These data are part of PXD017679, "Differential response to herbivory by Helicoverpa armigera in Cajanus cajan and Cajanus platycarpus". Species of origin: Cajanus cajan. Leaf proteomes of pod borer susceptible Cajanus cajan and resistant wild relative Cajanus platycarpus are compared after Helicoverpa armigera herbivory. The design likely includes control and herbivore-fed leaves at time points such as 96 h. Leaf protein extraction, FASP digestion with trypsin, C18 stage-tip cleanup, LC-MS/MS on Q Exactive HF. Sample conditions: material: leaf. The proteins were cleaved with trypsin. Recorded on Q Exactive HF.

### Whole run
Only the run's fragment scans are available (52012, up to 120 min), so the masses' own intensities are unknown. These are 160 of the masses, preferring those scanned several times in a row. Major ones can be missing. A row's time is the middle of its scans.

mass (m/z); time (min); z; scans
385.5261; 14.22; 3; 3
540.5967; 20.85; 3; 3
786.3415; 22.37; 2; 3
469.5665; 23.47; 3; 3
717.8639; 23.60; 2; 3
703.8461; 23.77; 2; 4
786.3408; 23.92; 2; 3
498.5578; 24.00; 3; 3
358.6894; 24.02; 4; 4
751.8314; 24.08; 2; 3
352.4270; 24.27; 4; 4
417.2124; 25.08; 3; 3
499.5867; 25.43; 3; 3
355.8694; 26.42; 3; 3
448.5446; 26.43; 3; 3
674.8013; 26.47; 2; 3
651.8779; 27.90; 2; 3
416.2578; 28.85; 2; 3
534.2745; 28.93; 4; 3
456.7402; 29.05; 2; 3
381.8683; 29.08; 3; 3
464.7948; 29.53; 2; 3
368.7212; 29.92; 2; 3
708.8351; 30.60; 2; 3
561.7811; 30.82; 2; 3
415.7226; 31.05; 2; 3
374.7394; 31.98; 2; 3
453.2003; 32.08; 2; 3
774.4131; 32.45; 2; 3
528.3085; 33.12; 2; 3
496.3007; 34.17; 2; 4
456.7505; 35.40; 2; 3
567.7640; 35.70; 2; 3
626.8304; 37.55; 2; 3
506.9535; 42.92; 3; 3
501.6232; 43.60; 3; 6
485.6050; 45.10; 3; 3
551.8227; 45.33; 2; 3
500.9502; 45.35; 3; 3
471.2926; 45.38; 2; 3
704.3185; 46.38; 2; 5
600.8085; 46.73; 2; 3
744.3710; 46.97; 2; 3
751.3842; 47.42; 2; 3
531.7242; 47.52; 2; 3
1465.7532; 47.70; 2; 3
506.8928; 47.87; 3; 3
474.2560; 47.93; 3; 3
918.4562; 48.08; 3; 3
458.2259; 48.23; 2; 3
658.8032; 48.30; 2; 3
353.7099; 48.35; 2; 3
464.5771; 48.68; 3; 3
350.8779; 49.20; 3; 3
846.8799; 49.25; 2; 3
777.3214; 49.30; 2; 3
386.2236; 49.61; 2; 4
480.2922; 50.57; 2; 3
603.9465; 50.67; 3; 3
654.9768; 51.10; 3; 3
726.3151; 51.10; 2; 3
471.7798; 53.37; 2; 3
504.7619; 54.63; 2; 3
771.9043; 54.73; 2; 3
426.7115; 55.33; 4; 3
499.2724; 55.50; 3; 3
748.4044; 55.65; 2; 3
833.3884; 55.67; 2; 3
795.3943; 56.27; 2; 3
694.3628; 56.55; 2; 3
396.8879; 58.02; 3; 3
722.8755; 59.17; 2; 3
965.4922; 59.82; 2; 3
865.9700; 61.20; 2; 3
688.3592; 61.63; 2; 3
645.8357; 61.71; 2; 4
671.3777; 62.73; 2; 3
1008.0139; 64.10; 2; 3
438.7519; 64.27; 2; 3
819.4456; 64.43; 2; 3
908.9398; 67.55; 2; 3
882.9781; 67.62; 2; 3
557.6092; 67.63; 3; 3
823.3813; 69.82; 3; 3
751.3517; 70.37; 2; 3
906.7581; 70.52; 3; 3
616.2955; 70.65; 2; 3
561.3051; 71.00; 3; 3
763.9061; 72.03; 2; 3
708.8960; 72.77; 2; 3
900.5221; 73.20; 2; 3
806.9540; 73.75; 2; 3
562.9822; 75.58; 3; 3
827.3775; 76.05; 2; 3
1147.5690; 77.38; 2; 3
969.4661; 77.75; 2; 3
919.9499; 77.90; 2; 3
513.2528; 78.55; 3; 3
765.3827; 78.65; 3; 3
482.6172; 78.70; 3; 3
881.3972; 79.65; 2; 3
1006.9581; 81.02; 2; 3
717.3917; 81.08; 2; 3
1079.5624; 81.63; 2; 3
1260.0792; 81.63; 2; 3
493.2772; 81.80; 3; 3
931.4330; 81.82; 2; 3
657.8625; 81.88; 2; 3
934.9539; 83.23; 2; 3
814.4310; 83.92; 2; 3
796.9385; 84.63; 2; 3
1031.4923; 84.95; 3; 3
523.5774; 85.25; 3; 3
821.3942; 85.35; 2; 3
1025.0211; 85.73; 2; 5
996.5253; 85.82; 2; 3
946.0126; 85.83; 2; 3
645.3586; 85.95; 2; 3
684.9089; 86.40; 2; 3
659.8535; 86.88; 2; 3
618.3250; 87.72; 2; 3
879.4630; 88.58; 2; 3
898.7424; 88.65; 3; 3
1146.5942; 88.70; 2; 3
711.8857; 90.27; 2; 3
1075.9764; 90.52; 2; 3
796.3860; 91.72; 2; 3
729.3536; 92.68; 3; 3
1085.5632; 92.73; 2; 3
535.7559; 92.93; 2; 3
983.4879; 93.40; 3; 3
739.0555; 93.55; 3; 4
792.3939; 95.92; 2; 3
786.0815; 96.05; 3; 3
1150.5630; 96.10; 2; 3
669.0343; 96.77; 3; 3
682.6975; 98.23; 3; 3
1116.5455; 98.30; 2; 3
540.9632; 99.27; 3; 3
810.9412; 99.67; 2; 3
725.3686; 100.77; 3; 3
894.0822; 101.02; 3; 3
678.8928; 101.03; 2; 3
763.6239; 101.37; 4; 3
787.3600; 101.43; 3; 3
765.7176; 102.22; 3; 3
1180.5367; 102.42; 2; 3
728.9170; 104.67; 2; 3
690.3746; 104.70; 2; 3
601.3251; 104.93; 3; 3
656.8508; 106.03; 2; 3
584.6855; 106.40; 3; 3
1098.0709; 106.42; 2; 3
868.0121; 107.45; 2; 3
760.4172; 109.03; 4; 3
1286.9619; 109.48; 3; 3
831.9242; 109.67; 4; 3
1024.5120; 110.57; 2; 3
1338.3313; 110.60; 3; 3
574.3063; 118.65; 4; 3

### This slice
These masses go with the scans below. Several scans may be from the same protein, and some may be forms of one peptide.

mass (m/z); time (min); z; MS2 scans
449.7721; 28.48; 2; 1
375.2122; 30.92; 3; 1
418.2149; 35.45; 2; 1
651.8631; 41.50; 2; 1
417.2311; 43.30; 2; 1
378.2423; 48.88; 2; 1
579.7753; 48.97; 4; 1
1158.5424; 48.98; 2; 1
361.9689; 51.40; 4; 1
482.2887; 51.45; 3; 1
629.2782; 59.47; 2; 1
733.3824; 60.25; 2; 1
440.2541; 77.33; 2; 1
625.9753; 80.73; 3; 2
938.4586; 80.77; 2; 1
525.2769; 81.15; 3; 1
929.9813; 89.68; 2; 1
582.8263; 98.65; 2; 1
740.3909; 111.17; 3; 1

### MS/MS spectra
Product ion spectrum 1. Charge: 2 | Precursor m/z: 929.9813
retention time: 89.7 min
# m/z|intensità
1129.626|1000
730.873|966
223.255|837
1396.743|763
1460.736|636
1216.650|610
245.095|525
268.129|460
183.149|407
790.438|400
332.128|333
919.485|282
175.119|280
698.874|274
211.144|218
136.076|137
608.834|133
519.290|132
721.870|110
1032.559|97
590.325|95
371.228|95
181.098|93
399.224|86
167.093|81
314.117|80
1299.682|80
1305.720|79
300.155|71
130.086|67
Best hit: STPLPM[Oxidation]SPLESLASSAVR (0.99)
Protein: Pyruvate kinase (KK1_036361, A0A151RI83)
What each peak is:
y1: 175.119
y5: 519.290
y6: 590.325
y8: 790.438
y9: 919.485
y10: 1032.559
y11: 1129.626
y12: 1216.650
y12++: 608.834
y14: 1460.736
y14++: 730.873
b4: 399.224
y13-CH4SO: 1299.682
y14-CH4SO: 1396.743
y14-CH4SO++: 698.874
y14-H2O++: 721.870
b3-H2O: 268.129
a4: 371.228
internal PL-CO: 183.149
internal PL: 211.144
internal PM[Oxidation]: 245.095
internal PM[Oxidation]S-H2O: 314.117
internal PM[Oxidation]S: 332.128

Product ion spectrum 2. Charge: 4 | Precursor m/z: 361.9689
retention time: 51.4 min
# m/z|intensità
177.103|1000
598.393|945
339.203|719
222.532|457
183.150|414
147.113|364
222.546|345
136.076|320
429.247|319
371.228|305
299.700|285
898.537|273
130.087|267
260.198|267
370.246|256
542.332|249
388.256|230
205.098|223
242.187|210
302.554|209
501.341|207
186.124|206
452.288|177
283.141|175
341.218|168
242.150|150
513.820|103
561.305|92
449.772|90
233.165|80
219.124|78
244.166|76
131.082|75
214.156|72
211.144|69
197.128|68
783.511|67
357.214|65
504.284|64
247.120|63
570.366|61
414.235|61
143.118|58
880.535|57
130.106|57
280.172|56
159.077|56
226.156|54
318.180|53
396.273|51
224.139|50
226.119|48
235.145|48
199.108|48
Best hit: TGFLKDGKPIQLK (0.99)
Protein: Pyruvate kinase (KK1_036361, A0A151RI83)
What each peak is:
y1: 147.113
y2: 260.198
y3: 388.256
y4: 501.341
y5: 598.393
y5++: 299.700
y7: 783.511
y8: 898.537
y8++: 449.772
y9++: 513.820
y10++: 570.366
b2: 159.077
y1-NH3: 130.087
y2-H2O: 242.187
y3-H2O: 370.246
y3-NH3: 371.228
y8-H2O: 880.535
a2: 131.082
internal GFL: 318.180
internal PIQ: 339.203
internal LKD: 357.214
internal LKDG: 414.235
internal KDGK: 429.247
internal PIQL: 452.288
internal FLKD: 504.284

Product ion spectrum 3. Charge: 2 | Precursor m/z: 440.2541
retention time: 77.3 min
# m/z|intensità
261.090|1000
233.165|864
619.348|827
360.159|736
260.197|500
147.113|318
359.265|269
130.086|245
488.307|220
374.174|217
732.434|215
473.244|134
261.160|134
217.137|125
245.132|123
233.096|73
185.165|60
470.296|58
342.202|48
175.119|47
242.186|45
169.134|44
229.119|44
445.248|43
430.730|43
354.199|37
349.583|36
Best hit: FLMEVLK (0.99)
Protein: 12-oxophytodienoate reductase 3 (KK1_004125, A0A151SSM3)
What each peak is:
y1: 147.113
y2: 260.197
y3: 359.265
y4: 488.307
y5: 619.348
y6: 732.434
b2: 261.160
y1-NH3: 130.086
y2-H2O: 242.186
y4-H2O: 470.296
a2: 233.165
internal LM-CO: 217.137
internal EV: 229.119
internal ME-CO: 233.096
internal LM: 245.132
internal ME: 261.090
internal EVL: 342.202
internal MEV: 360.159
internal LME: 374.174
internal LMEV: 473.244

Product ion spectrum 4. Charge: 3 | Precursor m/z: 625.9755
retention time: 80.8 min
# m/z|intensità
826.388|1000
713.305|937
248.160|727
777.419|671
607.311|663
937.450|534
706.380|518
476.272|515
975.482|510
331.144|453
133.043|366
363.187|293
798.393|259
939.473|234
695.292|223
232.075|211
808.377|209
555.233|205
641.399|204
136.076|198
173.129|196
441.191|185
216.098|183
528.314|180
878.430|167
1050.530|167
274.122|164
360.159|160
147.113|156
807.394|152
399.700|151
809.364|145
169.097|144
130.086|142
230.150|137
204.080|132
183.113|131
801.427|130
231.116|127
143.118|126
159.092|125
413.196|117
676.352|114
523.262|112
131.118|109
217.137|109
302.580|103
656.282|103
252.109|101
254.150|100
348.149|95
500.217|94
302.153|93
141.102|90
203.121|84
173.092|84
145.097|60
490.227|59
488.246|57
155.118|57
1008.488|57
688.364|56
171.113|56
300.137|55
Best hit: TAMHNTGILC[Carbamidomethyl]AVMLDTK (0.99)
Protein: Pyruvate kinase (KK1_036361, A0A151RI83)
What each peak is:
y1: 147.113
y2: 248.160
y3: 363.187
y4: 476.272
y5: 607.311
y6: 706.380
y7: 777.419
y8: 937.450
y9: 1050.530
b2: 173.092
b4: 441.191
b5: 555.233
b6: 656.282
b7: 713.305
b8: 826.388
b9: 939.473
y1-NH3: 130.086
y2-H2O: 230.150
y6-H2O: 688.364
b7-H2O: 695.292
b7-H2O++: 348.149
b8-H2O: 808.377
b8-NH3: 809.364
a2: 145.097
a4: 413.196
a8: 798.393
internal GI-CO: 143.118
internal GI: 171.113
internal VM-CO: 203.121
internal C[Carbamidomethyl]A-CO: 204.080
internal NT: 216.098
internal VM: 231.116
internal C[Carbamidomethyl]A: 232.075
internal HN: 252.109
internal LC[Carbamidomethyl]: 274.122
internal AVM: 302.153
internal C[Carbamidomethyl]AV: 331.144
internal MLD: 360.159
imm. C(cam): 133.043

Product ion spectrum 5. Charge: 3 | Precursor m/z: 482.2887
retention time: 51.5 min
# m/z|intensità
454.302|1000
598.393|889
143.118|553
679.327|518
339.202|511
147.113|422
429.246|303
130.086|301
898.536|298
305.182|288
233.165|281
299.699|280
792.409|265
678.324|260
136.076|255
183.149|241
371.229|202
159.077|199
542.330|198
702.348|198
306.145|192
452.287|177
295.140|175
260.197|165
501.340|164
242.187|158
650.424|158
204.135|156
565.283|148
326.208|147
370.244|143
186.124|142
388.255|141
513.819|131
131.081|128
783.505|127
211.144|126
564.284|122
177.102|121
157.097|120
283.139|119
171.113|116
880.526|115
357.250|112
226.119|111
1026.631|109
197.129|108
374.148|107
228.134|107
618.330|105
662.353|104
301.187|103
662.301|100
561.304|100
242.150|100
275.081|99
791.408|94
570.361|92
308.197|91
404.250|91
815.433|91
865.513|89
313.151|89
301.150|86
Same neutral mass as scan 2, in a different charge state and at about the same time. Shared peaks include scan 2's y3, y4, y5, y5++, y7, y8, y9++ and y10++.
Best hit: TGFLKDGKPIQLK (0.99)
Protein: Pyruvate kinase (KK1_036361, A0A151RI83)
What each peak is:
y1: 147.113
y2: 260.197
y3: 388.255
y4: 501.340
y5: 598.393
y5++: 299.699
y7: 783.505
y8: 898.536
y9: 1026.631
y9++: 513.819
y10++: 570.361
b2: 159.077
b3: 306.145
b6: 662.353
y1-NH3: 130.086
y2-H2O: 242.187
y3-H2O: 370.244
y3-NH3: 371.229
y8-H2O: 880.526
b7-NH3: 702.348
a2: 131.081
internal KDG: 301.150
internal PIQ: 339.202
internal KDGK: 429.246
internal PIQL: 452.287
Probably mixed in: GLINC[Carbamidomethyl]VTGK [z=2] - b2 171.113, y2 204.135, y3 305.182, y4 404.250, y5 564.284, y6 678.324, y7 791.408

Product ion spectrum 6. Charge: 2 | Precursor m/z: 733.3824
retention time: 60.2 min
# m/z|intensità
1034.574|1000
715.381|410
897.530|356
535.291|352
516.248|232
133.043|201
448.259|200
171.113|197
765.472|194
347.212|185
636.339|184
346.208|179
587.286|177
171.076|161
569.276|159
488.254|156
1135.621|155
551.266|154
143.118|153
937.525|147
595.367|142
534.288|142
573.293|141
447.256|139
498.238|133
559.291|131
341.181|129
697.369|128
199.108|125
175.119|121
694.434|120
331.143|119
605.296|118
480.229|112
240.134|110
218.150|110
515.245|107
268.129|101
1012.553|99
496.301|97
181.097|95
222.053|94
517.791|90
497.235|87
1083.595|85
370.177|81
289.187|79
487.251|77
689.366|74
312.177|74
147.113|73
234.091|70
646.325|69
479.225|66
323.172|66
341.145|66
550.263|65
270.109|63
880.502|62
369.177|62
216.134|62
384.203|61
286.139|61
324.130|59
Best hit: GLC[Carbamidomethyl]TPGDAVVALHR (0.99)
Protein: Pyruvate kinase (KK1_036361, A0A151RI83)
What each peak is:
y1: 175.119
y2: 312.177
y4: 496.301
y5: 595.367
y6: 694.434
y7: 765.472
y8: 880.502
y9: 937.525
y10: 1034.574
y10++: 517.791
y11: 1135.621
b2: 171.113
b3: 331.143
b13++: 646.325
a2: 143.118
internal PGD: 270.109
internal DAV: 286.139
internal PGDA: 341.145
imm. C(cam): 133.043

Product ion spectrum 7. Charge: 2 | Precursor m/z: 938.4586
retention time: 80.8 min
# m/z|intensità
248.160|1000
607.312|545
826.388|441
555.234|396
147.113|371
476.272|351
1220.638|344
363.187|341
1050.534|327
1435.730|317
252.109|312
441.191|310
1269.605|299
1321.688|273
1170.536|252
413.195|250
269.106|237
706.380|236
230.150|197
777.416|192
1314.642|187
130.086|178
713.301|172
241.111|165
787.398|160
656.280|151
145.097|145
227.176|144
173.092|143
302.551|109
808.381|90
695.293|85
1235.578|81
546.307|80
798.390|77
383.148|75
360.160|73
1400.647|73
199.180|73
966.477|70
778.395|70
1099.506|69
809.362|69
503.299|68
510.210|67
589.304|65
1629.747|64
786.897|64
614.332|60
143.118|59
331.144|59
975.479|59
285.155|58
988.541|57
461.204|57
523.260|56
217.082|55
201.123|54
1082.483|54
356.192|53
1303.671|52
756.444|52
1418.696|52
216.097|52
Same neutral mass as scan 4, at another charge and at about the same time. The peaks in common include scan 4's y1, y2, y3, y4, y5, y6, y7 and y9.
Best hit: TAMHNTGILC[Carbamidomethyl]AVMLDTK (0.99)
Protein: Pyruvate kinase (KK1_036361, A0A151RI83)
What each peak is:
y1: 147.113
y2: 248.160
y3: 363.187
y4: 476.272
y5: 607.312
y6: 706.380
y7: 777.416
y9: 1050.534
y11: 1220.638
y12: 1321.688
y13: 1435.730
y14++: 786.897
b2: 173.092
b4: 441.191
b5: 555.234
b6: 656.280
b7: 713.301
b8: 826.388
b10: 1099.506
b11: 1170.536
b12: 1269.605
b13: 1400.647
y1-NH3: 130.086
y2-H2O: 230.150
y5-H2O: 589.304
y12-H2O: 1303.671
y13-NH3: 1418.696
b7-H2O: 695.293
b8-H2O: 808.381
b8-NH3: 809.362
b10-NH3: 1082.483
a2: 145.097
a4: 413.195
a8: 798.390
internal IL-CO: 199.180
internal NT: 216.097
internal DT: 217.082
internal IL: 227.176
internal MH-CO: 241.111
internal HN: 252.109
internal MH: 269.106
internal C[Carbamidomethyl]AV: 331.144
internal MLD: 360.160
internal MHN: 383.148
internal MLDT: 461.204

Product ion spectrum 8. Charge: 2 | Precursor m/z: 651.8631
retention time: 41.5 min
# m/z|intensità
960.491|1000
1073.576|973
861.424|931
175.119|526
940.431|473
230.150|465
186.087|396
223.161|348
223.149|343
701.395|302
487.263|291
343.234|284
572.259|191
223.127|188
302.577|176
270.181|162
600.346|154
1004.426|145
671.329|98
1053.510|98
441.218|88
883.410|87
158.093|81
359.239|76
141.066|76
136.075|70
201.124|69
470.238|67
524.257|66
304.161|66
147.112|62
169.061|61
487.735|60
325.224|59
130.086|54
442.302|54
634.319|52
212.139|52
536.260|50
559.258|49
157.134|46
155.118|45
Best hit: TKIVC[Carbamidomethyl]TLGPASR (0.99)
Protein: Pyruvate kinase (KK1_036361, A0A151RI83)
What each peak is:
y1: 175.119
y5: 487.263
y6: 600.346
y7: 701.395
y8: 861.424
y9: 960.491
y10: 1073.576
b2: 230.150
b3: 343.234
b4: 442.302
y1-NH3: 158.093
y5-NH3: 470.238
b2-H2O: 212.139
b3-H2O: 325.224

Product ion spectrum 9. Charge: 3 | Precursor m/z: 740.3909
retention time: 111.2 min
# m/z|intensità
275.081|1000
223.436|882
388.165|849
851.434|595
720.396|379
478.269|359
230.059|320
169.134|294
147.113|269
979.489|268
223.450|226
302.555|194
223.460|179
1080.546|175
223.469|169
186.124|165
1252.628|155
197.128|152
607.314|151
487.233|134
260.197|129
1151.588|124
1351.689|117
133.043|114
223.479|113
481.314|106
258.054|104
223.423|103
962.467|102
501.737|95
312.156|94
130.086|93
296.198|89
Best hit: C[Carbamidomethyl]NLVGKPVVTATQMLESMIK (0.99)
Protein: Pyruvate kinase (KK1_036361, A0A151RI83)
What each peak is:
y1: 147.113
y2: 260.197
y4: 478.269
y5: 607.314
y6: 720.396
y7: 851.434
y8: 979.489
y9: 1080.546
y10: 1151.588
y11: 1252.628
y12: 1351.689
b2: 275.081
b3: 388.165
b4: 487.233
y1-NH3: 130.086
y8-NH3: 962.467
b2-NH3: 258.054
a1: 133.043
internal PV-CO: 169.134
internal GK: 186.124
internal PV: 197.128
internal PVV: 296.198

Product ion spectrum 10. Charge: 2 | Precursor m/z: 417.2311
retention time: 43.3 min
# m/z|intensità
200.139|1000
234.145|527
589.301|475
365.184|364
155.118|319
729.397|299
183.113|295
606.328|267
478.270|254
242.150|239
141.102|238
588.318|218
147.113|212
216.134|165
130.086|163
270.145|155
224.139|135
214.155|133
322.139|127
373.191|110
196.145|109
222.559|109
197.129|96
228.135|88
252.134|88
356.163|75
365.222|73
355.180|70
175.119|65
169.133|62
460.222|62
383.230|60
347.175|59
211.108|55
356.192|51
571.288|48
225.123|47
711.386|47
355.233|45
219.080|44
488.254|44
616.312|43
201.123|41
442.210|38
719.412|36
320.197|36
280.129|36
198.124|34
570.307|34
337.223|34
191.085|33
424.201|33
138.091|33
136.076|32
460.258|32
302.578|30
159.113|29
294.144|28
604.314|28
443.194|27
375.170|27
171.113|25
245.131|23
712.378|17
Best hit: NIQLMSK (0.99)
Protein: Pyruvate kinase (KK1_036361, A0A151RI83)
What each peak is:
y1: 147.113
y2: 234.145
y3: 365.184
y4: 478.270
y5: 606.328
y6: 719.412
b2: 228.135
b3: 356.192
y1-NH3: 130.086
y2-H2O: 216.134
y3-H2O: 347.175
y4-H2O: 460.258
y5-H2O: 588.318
y5-NH3: 589.301
b2-NH3: 211.108
a2: 200.139
internal MS-CO: 191.085
internal IQ-CO: 214.155
internal MS: 219.080
internal IQ: 242.150
internal LM: 245.131
internal IQL: 355.233
internal QLM: 373.191
internal QLMS: 460.222

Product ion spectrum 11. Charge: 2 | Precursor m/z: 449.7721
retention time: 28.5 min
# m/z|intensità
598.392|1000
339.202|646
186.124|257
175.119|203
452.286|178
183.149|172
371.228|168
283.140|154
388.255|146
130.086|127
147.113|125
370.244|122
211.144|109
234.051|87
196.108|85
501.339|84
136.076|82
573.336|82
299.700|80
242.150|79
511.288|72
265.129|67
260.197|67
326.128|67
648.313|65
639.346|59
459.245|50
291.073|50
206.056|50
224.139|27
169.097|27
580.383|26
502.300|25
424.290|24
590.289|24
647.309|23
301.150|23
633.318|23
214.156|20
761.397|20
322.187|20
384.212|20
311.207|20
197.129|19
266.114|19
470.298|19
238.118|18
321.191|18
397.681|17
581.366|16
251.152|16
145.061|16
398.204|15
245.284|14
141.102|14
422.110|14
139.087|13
Relative to scan 5, this peptide measures about 546.31 Da lighter. Shared peaks include that scan's y1, y2, y3, y4, y5 and y5++.
Best hit: DGKPIQLK (0.99)
Protein: Pyruvate kinase (KK1_036361, A0A151RI83)
What each peak is:
y1: 147.113
y2: 260.197
y3: 388.255
y4: 501.339
y5: 598.392
y5++: 299.700
b3: 301.150
b4: 398.204
b5: 511.288
b6: 639.346
y1-NH3: 130.086
y3-H2O: 370.244
y3-NH3: 371.228
y5-NH3: 581.366
b3-H2O: 283.140
a2: 145.061
internal PI-CO: 183.149
internal GK: 186.124
internal PI: 211.144
internal IQ-CO: 214.156
internal IQ: 242.150
internal PIQ: 339.202
internal PIQL: 452.286

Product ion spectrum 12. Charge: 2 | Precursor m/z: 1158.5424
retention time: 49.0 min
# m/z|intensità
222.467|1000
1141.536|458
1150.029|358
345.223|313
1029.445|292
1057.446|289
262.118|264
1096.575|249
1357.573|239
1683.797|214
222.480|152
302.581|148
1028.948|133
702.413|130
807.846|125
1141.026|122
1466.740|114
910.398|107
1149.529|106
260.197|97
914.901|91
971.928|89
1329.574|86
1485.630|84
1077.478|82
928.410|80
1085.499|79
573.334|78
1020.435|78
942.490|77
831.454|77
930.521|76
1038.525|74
Best hit: FNFSHGTHEYHQETLNNLK (0.99)
Protein: Pyruvate kinase (KK1_036361, A0A151RI83)
What each peak is:
y2: 260.197
y6: 702.413
y7: 831.454
y9: 1096.575
y14: 1683.797
b2: 262.118
b8: 928.410
b9: 1057.446
b11: 1357.573
b12: 1485.630
b13++: 807.846
b15++: 914.901
b16++: 971.928
b17++: 1028.948
b18++: 1085.499
y8-NH3: 942.490
b8-H2O: 910.398
b17-NH3++: 1020.435
a11: 1329.574
prec-H2O++: 1149.529
prec-NH3++: 1150.029
b17++ isotope: 1029.445

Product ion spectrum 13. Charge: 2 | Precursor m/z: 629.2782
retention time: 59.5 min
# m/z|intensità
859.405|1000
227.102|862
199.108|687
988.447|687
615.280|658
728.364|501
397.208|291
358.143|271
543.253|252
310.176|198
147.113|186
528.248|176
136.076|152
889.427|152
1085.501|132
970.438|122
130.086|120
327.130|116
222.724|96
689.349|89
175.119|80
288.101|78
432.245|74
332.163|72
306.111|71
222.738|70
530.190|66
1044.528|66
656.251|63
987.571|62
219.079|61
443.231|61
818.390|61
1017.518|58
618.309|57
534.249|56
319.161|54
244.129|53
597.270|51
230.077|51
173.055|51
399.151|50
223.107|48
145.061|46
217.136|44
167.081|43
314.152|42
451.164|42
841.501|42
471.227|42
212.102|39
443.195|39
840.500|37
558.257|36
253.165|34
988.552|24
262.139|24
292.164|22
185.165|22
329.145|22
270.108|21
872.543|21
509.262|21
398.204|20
Best hit: GDPEMISMSYK (0.99)
Protein: Pyruvate kinase (KK1_036361, A0A151RI83)
What each peak is:
y1: 147.113
y2: 310.176
y3: 397.208
y4: 528.248
y5: 615.280
y6: 728.364
y7: 859.405
y8: 988.447
y9: 1085.501
y9++: 543.253
b2: 173.055
b3: 270.108
b4: 399.151
b5: 530.190
y1-NH3: 130.086
y2-H2O: 292.164
y5-H2O: 597.270
y8-H2O: 970.438
y9-H2O++: 534.249
a2: 145.061
internal PE-CO: 199.108
internal SM: 219.079
internal PE: 227.102
internal SMS-H2O: 288.101
internal SMS: 306.111
internal MIS-H2O: 314.152
internal MIS: 332.163
internal PEM: 358.143
internal PEMI: 471.227
internal PEMIS: 558.257
imm. Y: 136.076

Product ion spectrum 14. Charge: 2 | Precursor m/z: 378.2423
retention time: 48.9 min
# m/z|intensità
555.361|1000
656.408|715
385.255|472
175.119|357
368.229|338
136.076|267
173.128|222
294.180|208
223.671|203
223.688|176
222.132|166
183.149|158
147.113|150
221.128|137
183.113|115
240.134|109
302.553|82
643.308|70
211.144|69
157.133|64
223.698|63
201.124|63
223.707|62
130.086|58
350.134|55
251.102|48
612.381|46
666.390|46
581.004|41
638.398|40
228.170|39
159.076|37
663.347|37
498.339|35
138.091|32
Best hit: VTAVPLR (0.55)
Protein: Uncharacterized protein (KK1_033267, A0A151RRQ6), if the peptide is right
What each peak is:
y1: 175.119
y3: 385.255
y5: 555.361
y6: 656.408
b2: 201.124
y3-NH3: 368.229
y6-H2O: 638.398
b2-H2O: 183.113
a2: 173.128
internal PL-CO: 183.149
internal PL: 211.144

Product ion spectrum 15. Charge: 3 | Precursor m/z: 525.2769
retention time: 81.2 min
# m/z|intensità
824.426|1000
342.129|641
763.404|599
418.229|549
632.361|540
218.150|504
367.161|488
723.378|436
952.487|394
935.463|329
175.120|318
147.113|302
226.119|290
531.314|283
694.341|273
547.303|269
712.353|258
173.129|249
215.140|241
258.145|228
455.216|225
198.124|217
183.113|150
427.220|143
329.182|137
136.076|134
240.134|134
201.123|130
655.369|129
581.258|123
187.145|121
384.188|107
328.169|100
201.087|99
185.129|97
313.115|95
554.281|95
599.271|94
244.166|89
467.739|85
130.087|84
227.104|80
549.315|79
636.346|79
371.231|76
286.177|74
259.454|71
Best hit: EKPEDLVMTLAEAK (0.99)
Protein: Maf-like protein DDB-G0281937 (KK1_024840, A0A151SEE9)
What each peak is:
y1: 147.113
y2: 218.150
y4: 418.229
y5: 531.314
y6: 632.361
y7: 763.404
b2: 258.145
b5: 599.271
b6: 712.353
y1-NH3: 130.087
y2-NH3: 201.123
y3-H2O: 329.182
b2-H2O: 240.134
b5-H2O: 581.258
b6-H2O: 694.341
internal TLA: 286.177
internal PED: 342.129
internal PEDL: 455.216
internal PEDLV: 554.281

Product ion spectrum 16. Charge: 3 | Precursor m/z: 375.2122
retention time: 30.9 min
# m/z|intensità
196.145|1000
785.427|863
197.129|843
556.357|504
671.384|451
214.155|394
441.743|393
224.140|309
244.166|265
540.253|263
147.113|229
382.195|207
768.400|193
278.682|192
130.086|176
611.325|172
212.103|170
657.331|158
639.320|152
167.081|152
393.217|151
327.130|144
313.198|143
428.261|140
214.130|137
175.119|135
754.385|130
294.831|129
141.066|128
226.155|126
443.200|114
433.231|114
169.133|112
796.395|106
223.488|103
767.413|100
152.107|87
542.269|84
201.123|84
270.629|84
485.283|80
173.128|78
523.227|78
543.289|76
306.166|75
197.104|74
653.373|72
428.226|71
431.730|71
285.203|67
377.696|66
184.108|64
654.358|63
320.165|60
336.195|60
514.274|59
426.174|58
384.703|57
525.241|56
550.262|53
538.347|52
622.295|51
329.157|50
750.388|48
Best hit: QLPNDGRVPK (0.99)
Protein: Pyruvate kinase (KK1_036361, A0A151RI83)
What each peak is:
y1: 147.113
y2: 244.166
y5: 556.357
y5++: 278.682
y6: 671.384
y6++: 336.195
y7: 785.427
y7++: 393.217
y8++: 441.743
y8+++: 294.831
y1-NH3: 130.086
y2-H2O: 226.155
y6-H2O: 653.373
y6-NH3: 654.358
y7-H2O: 767.413
y7-NH3: 768.400
y7-NH3++: 384.703
y8-NH3++: 433.231
b2-H2O: 224.140
b5-H2O: 550.262
b7-H2O++: 382.195
b8-H2O++: 431.730
a2: 214.155
internal VP-CO: 169.133
internal PN-CO: 184.108
internal VP: 197.129
internal PN: 212.103
internal GR: 214.130
internal GRV: 313.198
internal PND: 327.130
internal DGR: 329.157
internal DGRV: 428.226
internal NDGR: 443.200
internal PNDGR: 540.253
internal PNDGRV: 639.320

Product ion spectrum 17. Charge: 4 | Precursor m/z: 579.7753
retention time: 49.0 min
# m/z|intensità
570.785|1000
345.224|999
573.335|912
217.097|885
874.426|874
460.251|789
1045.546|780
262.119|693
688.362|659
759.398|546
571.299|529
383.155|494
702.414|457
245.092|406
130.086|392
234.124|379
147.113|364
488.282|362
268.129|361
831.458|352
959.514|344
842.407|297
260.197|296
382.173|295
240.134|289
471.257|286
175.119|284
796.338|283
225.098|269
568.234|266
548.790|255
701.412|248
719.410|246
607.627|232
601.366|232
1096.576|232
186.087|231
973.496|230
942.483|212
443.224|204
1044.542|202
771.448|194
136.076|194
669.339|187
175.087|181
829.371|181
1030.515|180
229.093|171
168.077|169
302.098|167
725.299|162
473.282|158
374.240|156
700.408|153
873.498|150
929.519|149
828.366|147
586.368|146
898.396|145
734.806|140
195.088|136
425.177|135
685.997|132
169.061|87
Same neutral mass as scan 12, in a different charge state and at about the same time. The peaks in common include that scan's b2, y2, y6, y7 and y9.
Best hit: FNFSHGTHEYHQETLNNLK (0.99)
Protein: Pyruvate kinase (KK1_036361, A0A151RI83)
What each peak is:
y1: 147.113
y2: 260.197
y3: 374.240
y4: 488.282
y5: 601.366
y6: 702.414
y7: 831.458
y8: 959.514
y9: 1096.576
y9++: 548.790
y14++: 842.407
y15+++: 607.627
b2: 262.119
y1-NH3: 130.086
y4-NH3: 471.257
y8-NH3: 942.483
b2-NH3: 245.092
b12-NH3++: 734.806
a2: 234.124
internal GTHE: 425.177
internal TLNN: 443.224
imm. Y: 136.076

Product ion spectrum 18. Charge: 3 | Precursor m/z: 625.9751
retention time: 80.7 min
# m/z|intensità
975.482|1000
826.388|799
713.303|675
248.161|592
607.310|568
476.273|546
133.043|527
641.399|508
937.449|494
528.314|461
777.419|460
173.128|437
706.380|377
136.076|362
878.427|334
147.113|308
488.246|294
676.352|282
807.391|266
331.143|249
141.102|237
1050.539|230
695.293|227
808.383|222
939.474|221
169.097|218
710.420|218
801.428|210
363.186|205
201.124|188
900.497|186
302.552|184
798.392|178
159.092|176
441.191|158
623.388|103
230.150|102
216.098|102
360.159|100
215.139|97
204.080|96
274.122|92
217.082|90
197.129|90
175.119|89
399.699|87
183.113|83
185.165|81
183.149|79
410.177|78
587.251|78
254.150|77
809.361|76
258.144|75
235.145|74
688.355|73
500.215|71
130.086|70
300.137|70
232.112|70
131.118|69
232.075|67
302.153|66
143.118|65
Same neutral mass as scan 7, in a different charge state and at about the same time. Recurring here: scan 7's y1, y2, y3, y4, y5, y6, y7 and y9.
Best hit: TAMHNTGILC[Carbamidomethyl]AVMLDTK (0.99)
Protein: Pyruvate kinase (KK1_036361, A0A151RI83)
What each peak is:
y1: 147.113
y2: 248.161
y3: 363.186
y4: 476.273
y5: 607.310
y6: 706.380
y7: 777.419
y8: 937.449
y9: 1050.539
b4: 441.191
b7: 713.303
b8: 826.388
b9: 939.474
y1-NH3: 130.086
y2-H2O: 230.150
b7-H2O: 695.293
b8-H2O: 808.383
b8-NH3: 809.361
a8: 798.392
internal C[Carbamidomethyl]A-CO: 204.080
internal NT: 216.098
internal DT: 217.082
internal C[Carbamidomethyl]A: 232.075
internal LC[Carbamidomethyl]: 274.122
internal AVM: 302.153
internal C[Carbamidomethyl]AV: 331.143
internal MLD: 360.159
internal HNTG: 410.177
imm. C(cam): 133.043

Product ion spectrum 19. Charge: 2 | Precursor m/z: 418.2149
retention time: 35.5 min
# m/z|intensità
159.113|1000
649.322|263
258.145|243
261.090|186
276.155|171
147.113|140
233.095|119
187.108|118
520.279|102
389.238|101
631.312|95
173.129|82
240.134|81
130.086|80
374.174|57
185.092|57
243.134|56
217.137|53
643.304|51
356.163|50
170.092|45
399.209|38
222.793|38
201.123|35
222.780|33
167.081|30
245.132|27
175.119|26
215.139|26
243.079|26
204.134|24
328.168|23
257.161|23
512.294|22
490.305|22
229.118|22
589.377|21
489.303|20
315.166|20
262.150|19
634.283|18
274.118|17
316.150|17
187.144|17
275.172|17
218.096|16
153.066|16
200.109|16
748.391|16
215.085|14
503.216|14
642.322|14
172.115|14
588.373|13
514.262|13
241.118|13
Best hit: SVEMIEK (0.65); SVEMLEK (0.30)
The I/L forms fit the peaks equally well.
Protein: Pyruvate kinase (KK1_036361, A0A151RI83)
What each peak is (best match):
y1: 147.113
y2: 276.155
y3: 389.238
y4: 520.279
y5: 649.322
y6: 748.391
b2: 187.108
b3: 316.150
y1-NH3: 130.086
y2-H2O: 258.145
y5-H2O: 631.312
a2: 159.113
internal VE-CO: 201.123
internal IE-CO: 215.139
internal MI-CO: 217.137
internal VE: 229.118
internal EM-CO: 233.095
internal EM-H2O: 243.079
internal IE: 243.134
internal MI: 245.132
internal EM: 261.090
internal EMI-H2O: 356.163
internal EMI: 374.174
internal EMIE: 503.216

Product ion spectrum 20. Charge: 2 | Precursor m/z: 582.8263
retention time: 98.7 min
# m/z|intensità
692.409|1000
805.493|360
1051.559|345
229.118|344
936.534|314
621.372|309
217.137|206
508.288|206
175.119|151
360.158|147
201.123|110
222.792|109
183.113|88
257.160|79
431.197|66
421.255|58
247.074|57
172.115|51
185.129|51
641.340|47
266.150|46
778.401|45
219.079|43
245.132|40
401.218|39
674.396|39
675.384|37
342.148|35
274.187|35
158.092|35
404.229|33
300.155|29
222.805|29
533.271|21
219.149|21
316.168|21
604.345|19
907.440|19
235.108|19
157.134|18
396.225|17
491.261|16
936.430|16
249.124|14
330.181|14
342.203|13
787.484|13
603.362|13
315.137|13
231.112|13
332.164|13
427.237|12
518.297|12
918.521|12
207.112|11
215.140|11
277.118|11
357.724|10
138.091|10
Best hit: IDMIALSFVR (0.99)
Protein: Pyruvate kinase (KK1_036361, A0A151RI83)
What each peak is:
y1: 175.119
y2: 274.187
y3: 421.255
y4: 508.288
y5: 621.372
y6: 692.409
y7: 805.493
y8: 936.534
y9: 1051.559
b2: 229.118
b3: 360.158
y1-NH3: 158.092
y2-NH3: 257.160
y3-NH3: 404.229
y4-NH3: 491.261
y5-H2O: 603.362
y5-NH3: 604.345
y6-H2O: 674.396
y6-NH3: 675.384
y7-H2O: 787.484
y8-H2O: 918.521
b3-H2O: 342.148
a2: 201.123
a3: 332.164
internal IA-CO: 157.134
internal IA: 185.129
internal SF-CO: 207.112
internal MI-CO: 217.137
internal DM-CO: 219.079
internal SF: 235.108
internal MI: 245.132
internal DM: 247.074
internal MIA: 316.168
internal DMIA: 431.197

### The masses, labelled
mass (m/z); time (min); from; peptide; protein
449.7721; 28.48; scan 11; DGKPIQLK; Pyruvate kinase (A0A151RI83)
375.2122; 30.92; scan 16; QLPNDGRVPK; Pyruvate kinase (A0A151RI83)
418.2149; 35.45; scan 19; SVEMIEK (I or L uncertain); Pyruvate kinase (A0A151RI83)
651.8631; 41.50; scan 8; TKIVC[Carbamidomethyl]TLGPASR; Pyruvate kinase (A0A151RI83)
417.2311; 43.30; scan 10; NIQLMSK; Pyruvate kinase (A0A151RI83)
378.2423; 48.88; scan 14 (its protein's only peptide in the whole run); VTAVPLR (uncertain); Uncharacterized protein (A0A151RRQ6), if the peptide is right (rests on one peptide)
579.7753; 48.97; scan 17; FNFSHGTHEYHQETLNNLK; Pyruvate kinase (A0A151RI83)
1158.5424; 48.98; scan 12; FNFSHGTHEYHQETLNNLK; Pyruvate kinase (A0A151RI83)
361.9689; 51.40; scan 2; TGFLKDGKPIQLK; Pyruvate kinase (A0A151RI83)
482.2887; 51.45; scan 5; TGFLKDGKPIQLK; Pyruvate kinase (A0A151RI83)
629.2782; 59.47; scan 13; GDPEMISMSYK; Pyruvate kinase (A0A151RI83)
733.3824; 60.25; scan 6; GLC[Carbamidomethyl]TPGDAVVALHR; Pyruvate kinase (A0A151RI83)
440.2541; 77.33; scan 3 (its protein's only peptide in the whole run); FLMEVLK; 12-oxophytodienoate reductase 3 (A0A151SSM3) (rests on one peptide)
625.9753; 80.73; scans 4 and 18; TAMHNTGILC[Carbamidomethyl]AVMLDTK; Pyruvate kinase (A0A151RI83)
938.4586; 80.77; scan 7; TAMHNTGILC[Carbamidomethyl]AVMLDTK; Pyruvate kinase (A0A151RI83)
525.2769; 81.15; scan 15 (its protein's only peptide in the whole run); EKPEDLVMTLAEAK; Maf-like protein DDB-G0281937 (A0A151SEE9) (rests on one peptide)
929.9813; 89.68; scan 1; STPLPM[Oxidation]SPLESLASSAVR; Pyruvate kinase (A0A151RI83)
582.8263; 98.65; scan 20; IDMIALSFVR; Pyruvate kinase (A0A151RI83)
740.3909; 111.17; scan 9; C[Carbamidomethyl]NLVGKPVVTATQMLESMIK; Pyruvate kinase (A0A151RI83)

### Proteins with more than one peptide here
- Scans 1, 2, 4, 5, 6, 7, 8, 9, 10, 11, 12, 13, 16, 17, 18, 19 and 20: 13 peptides of Pyruvate kinase (KK1_036361, A0A151RI83). These scans cover residues 12-40, 51-86, 92-104, 119-129, 207-216, 234-240, 287-306, 371-388 and 484-497 of its 510 residues.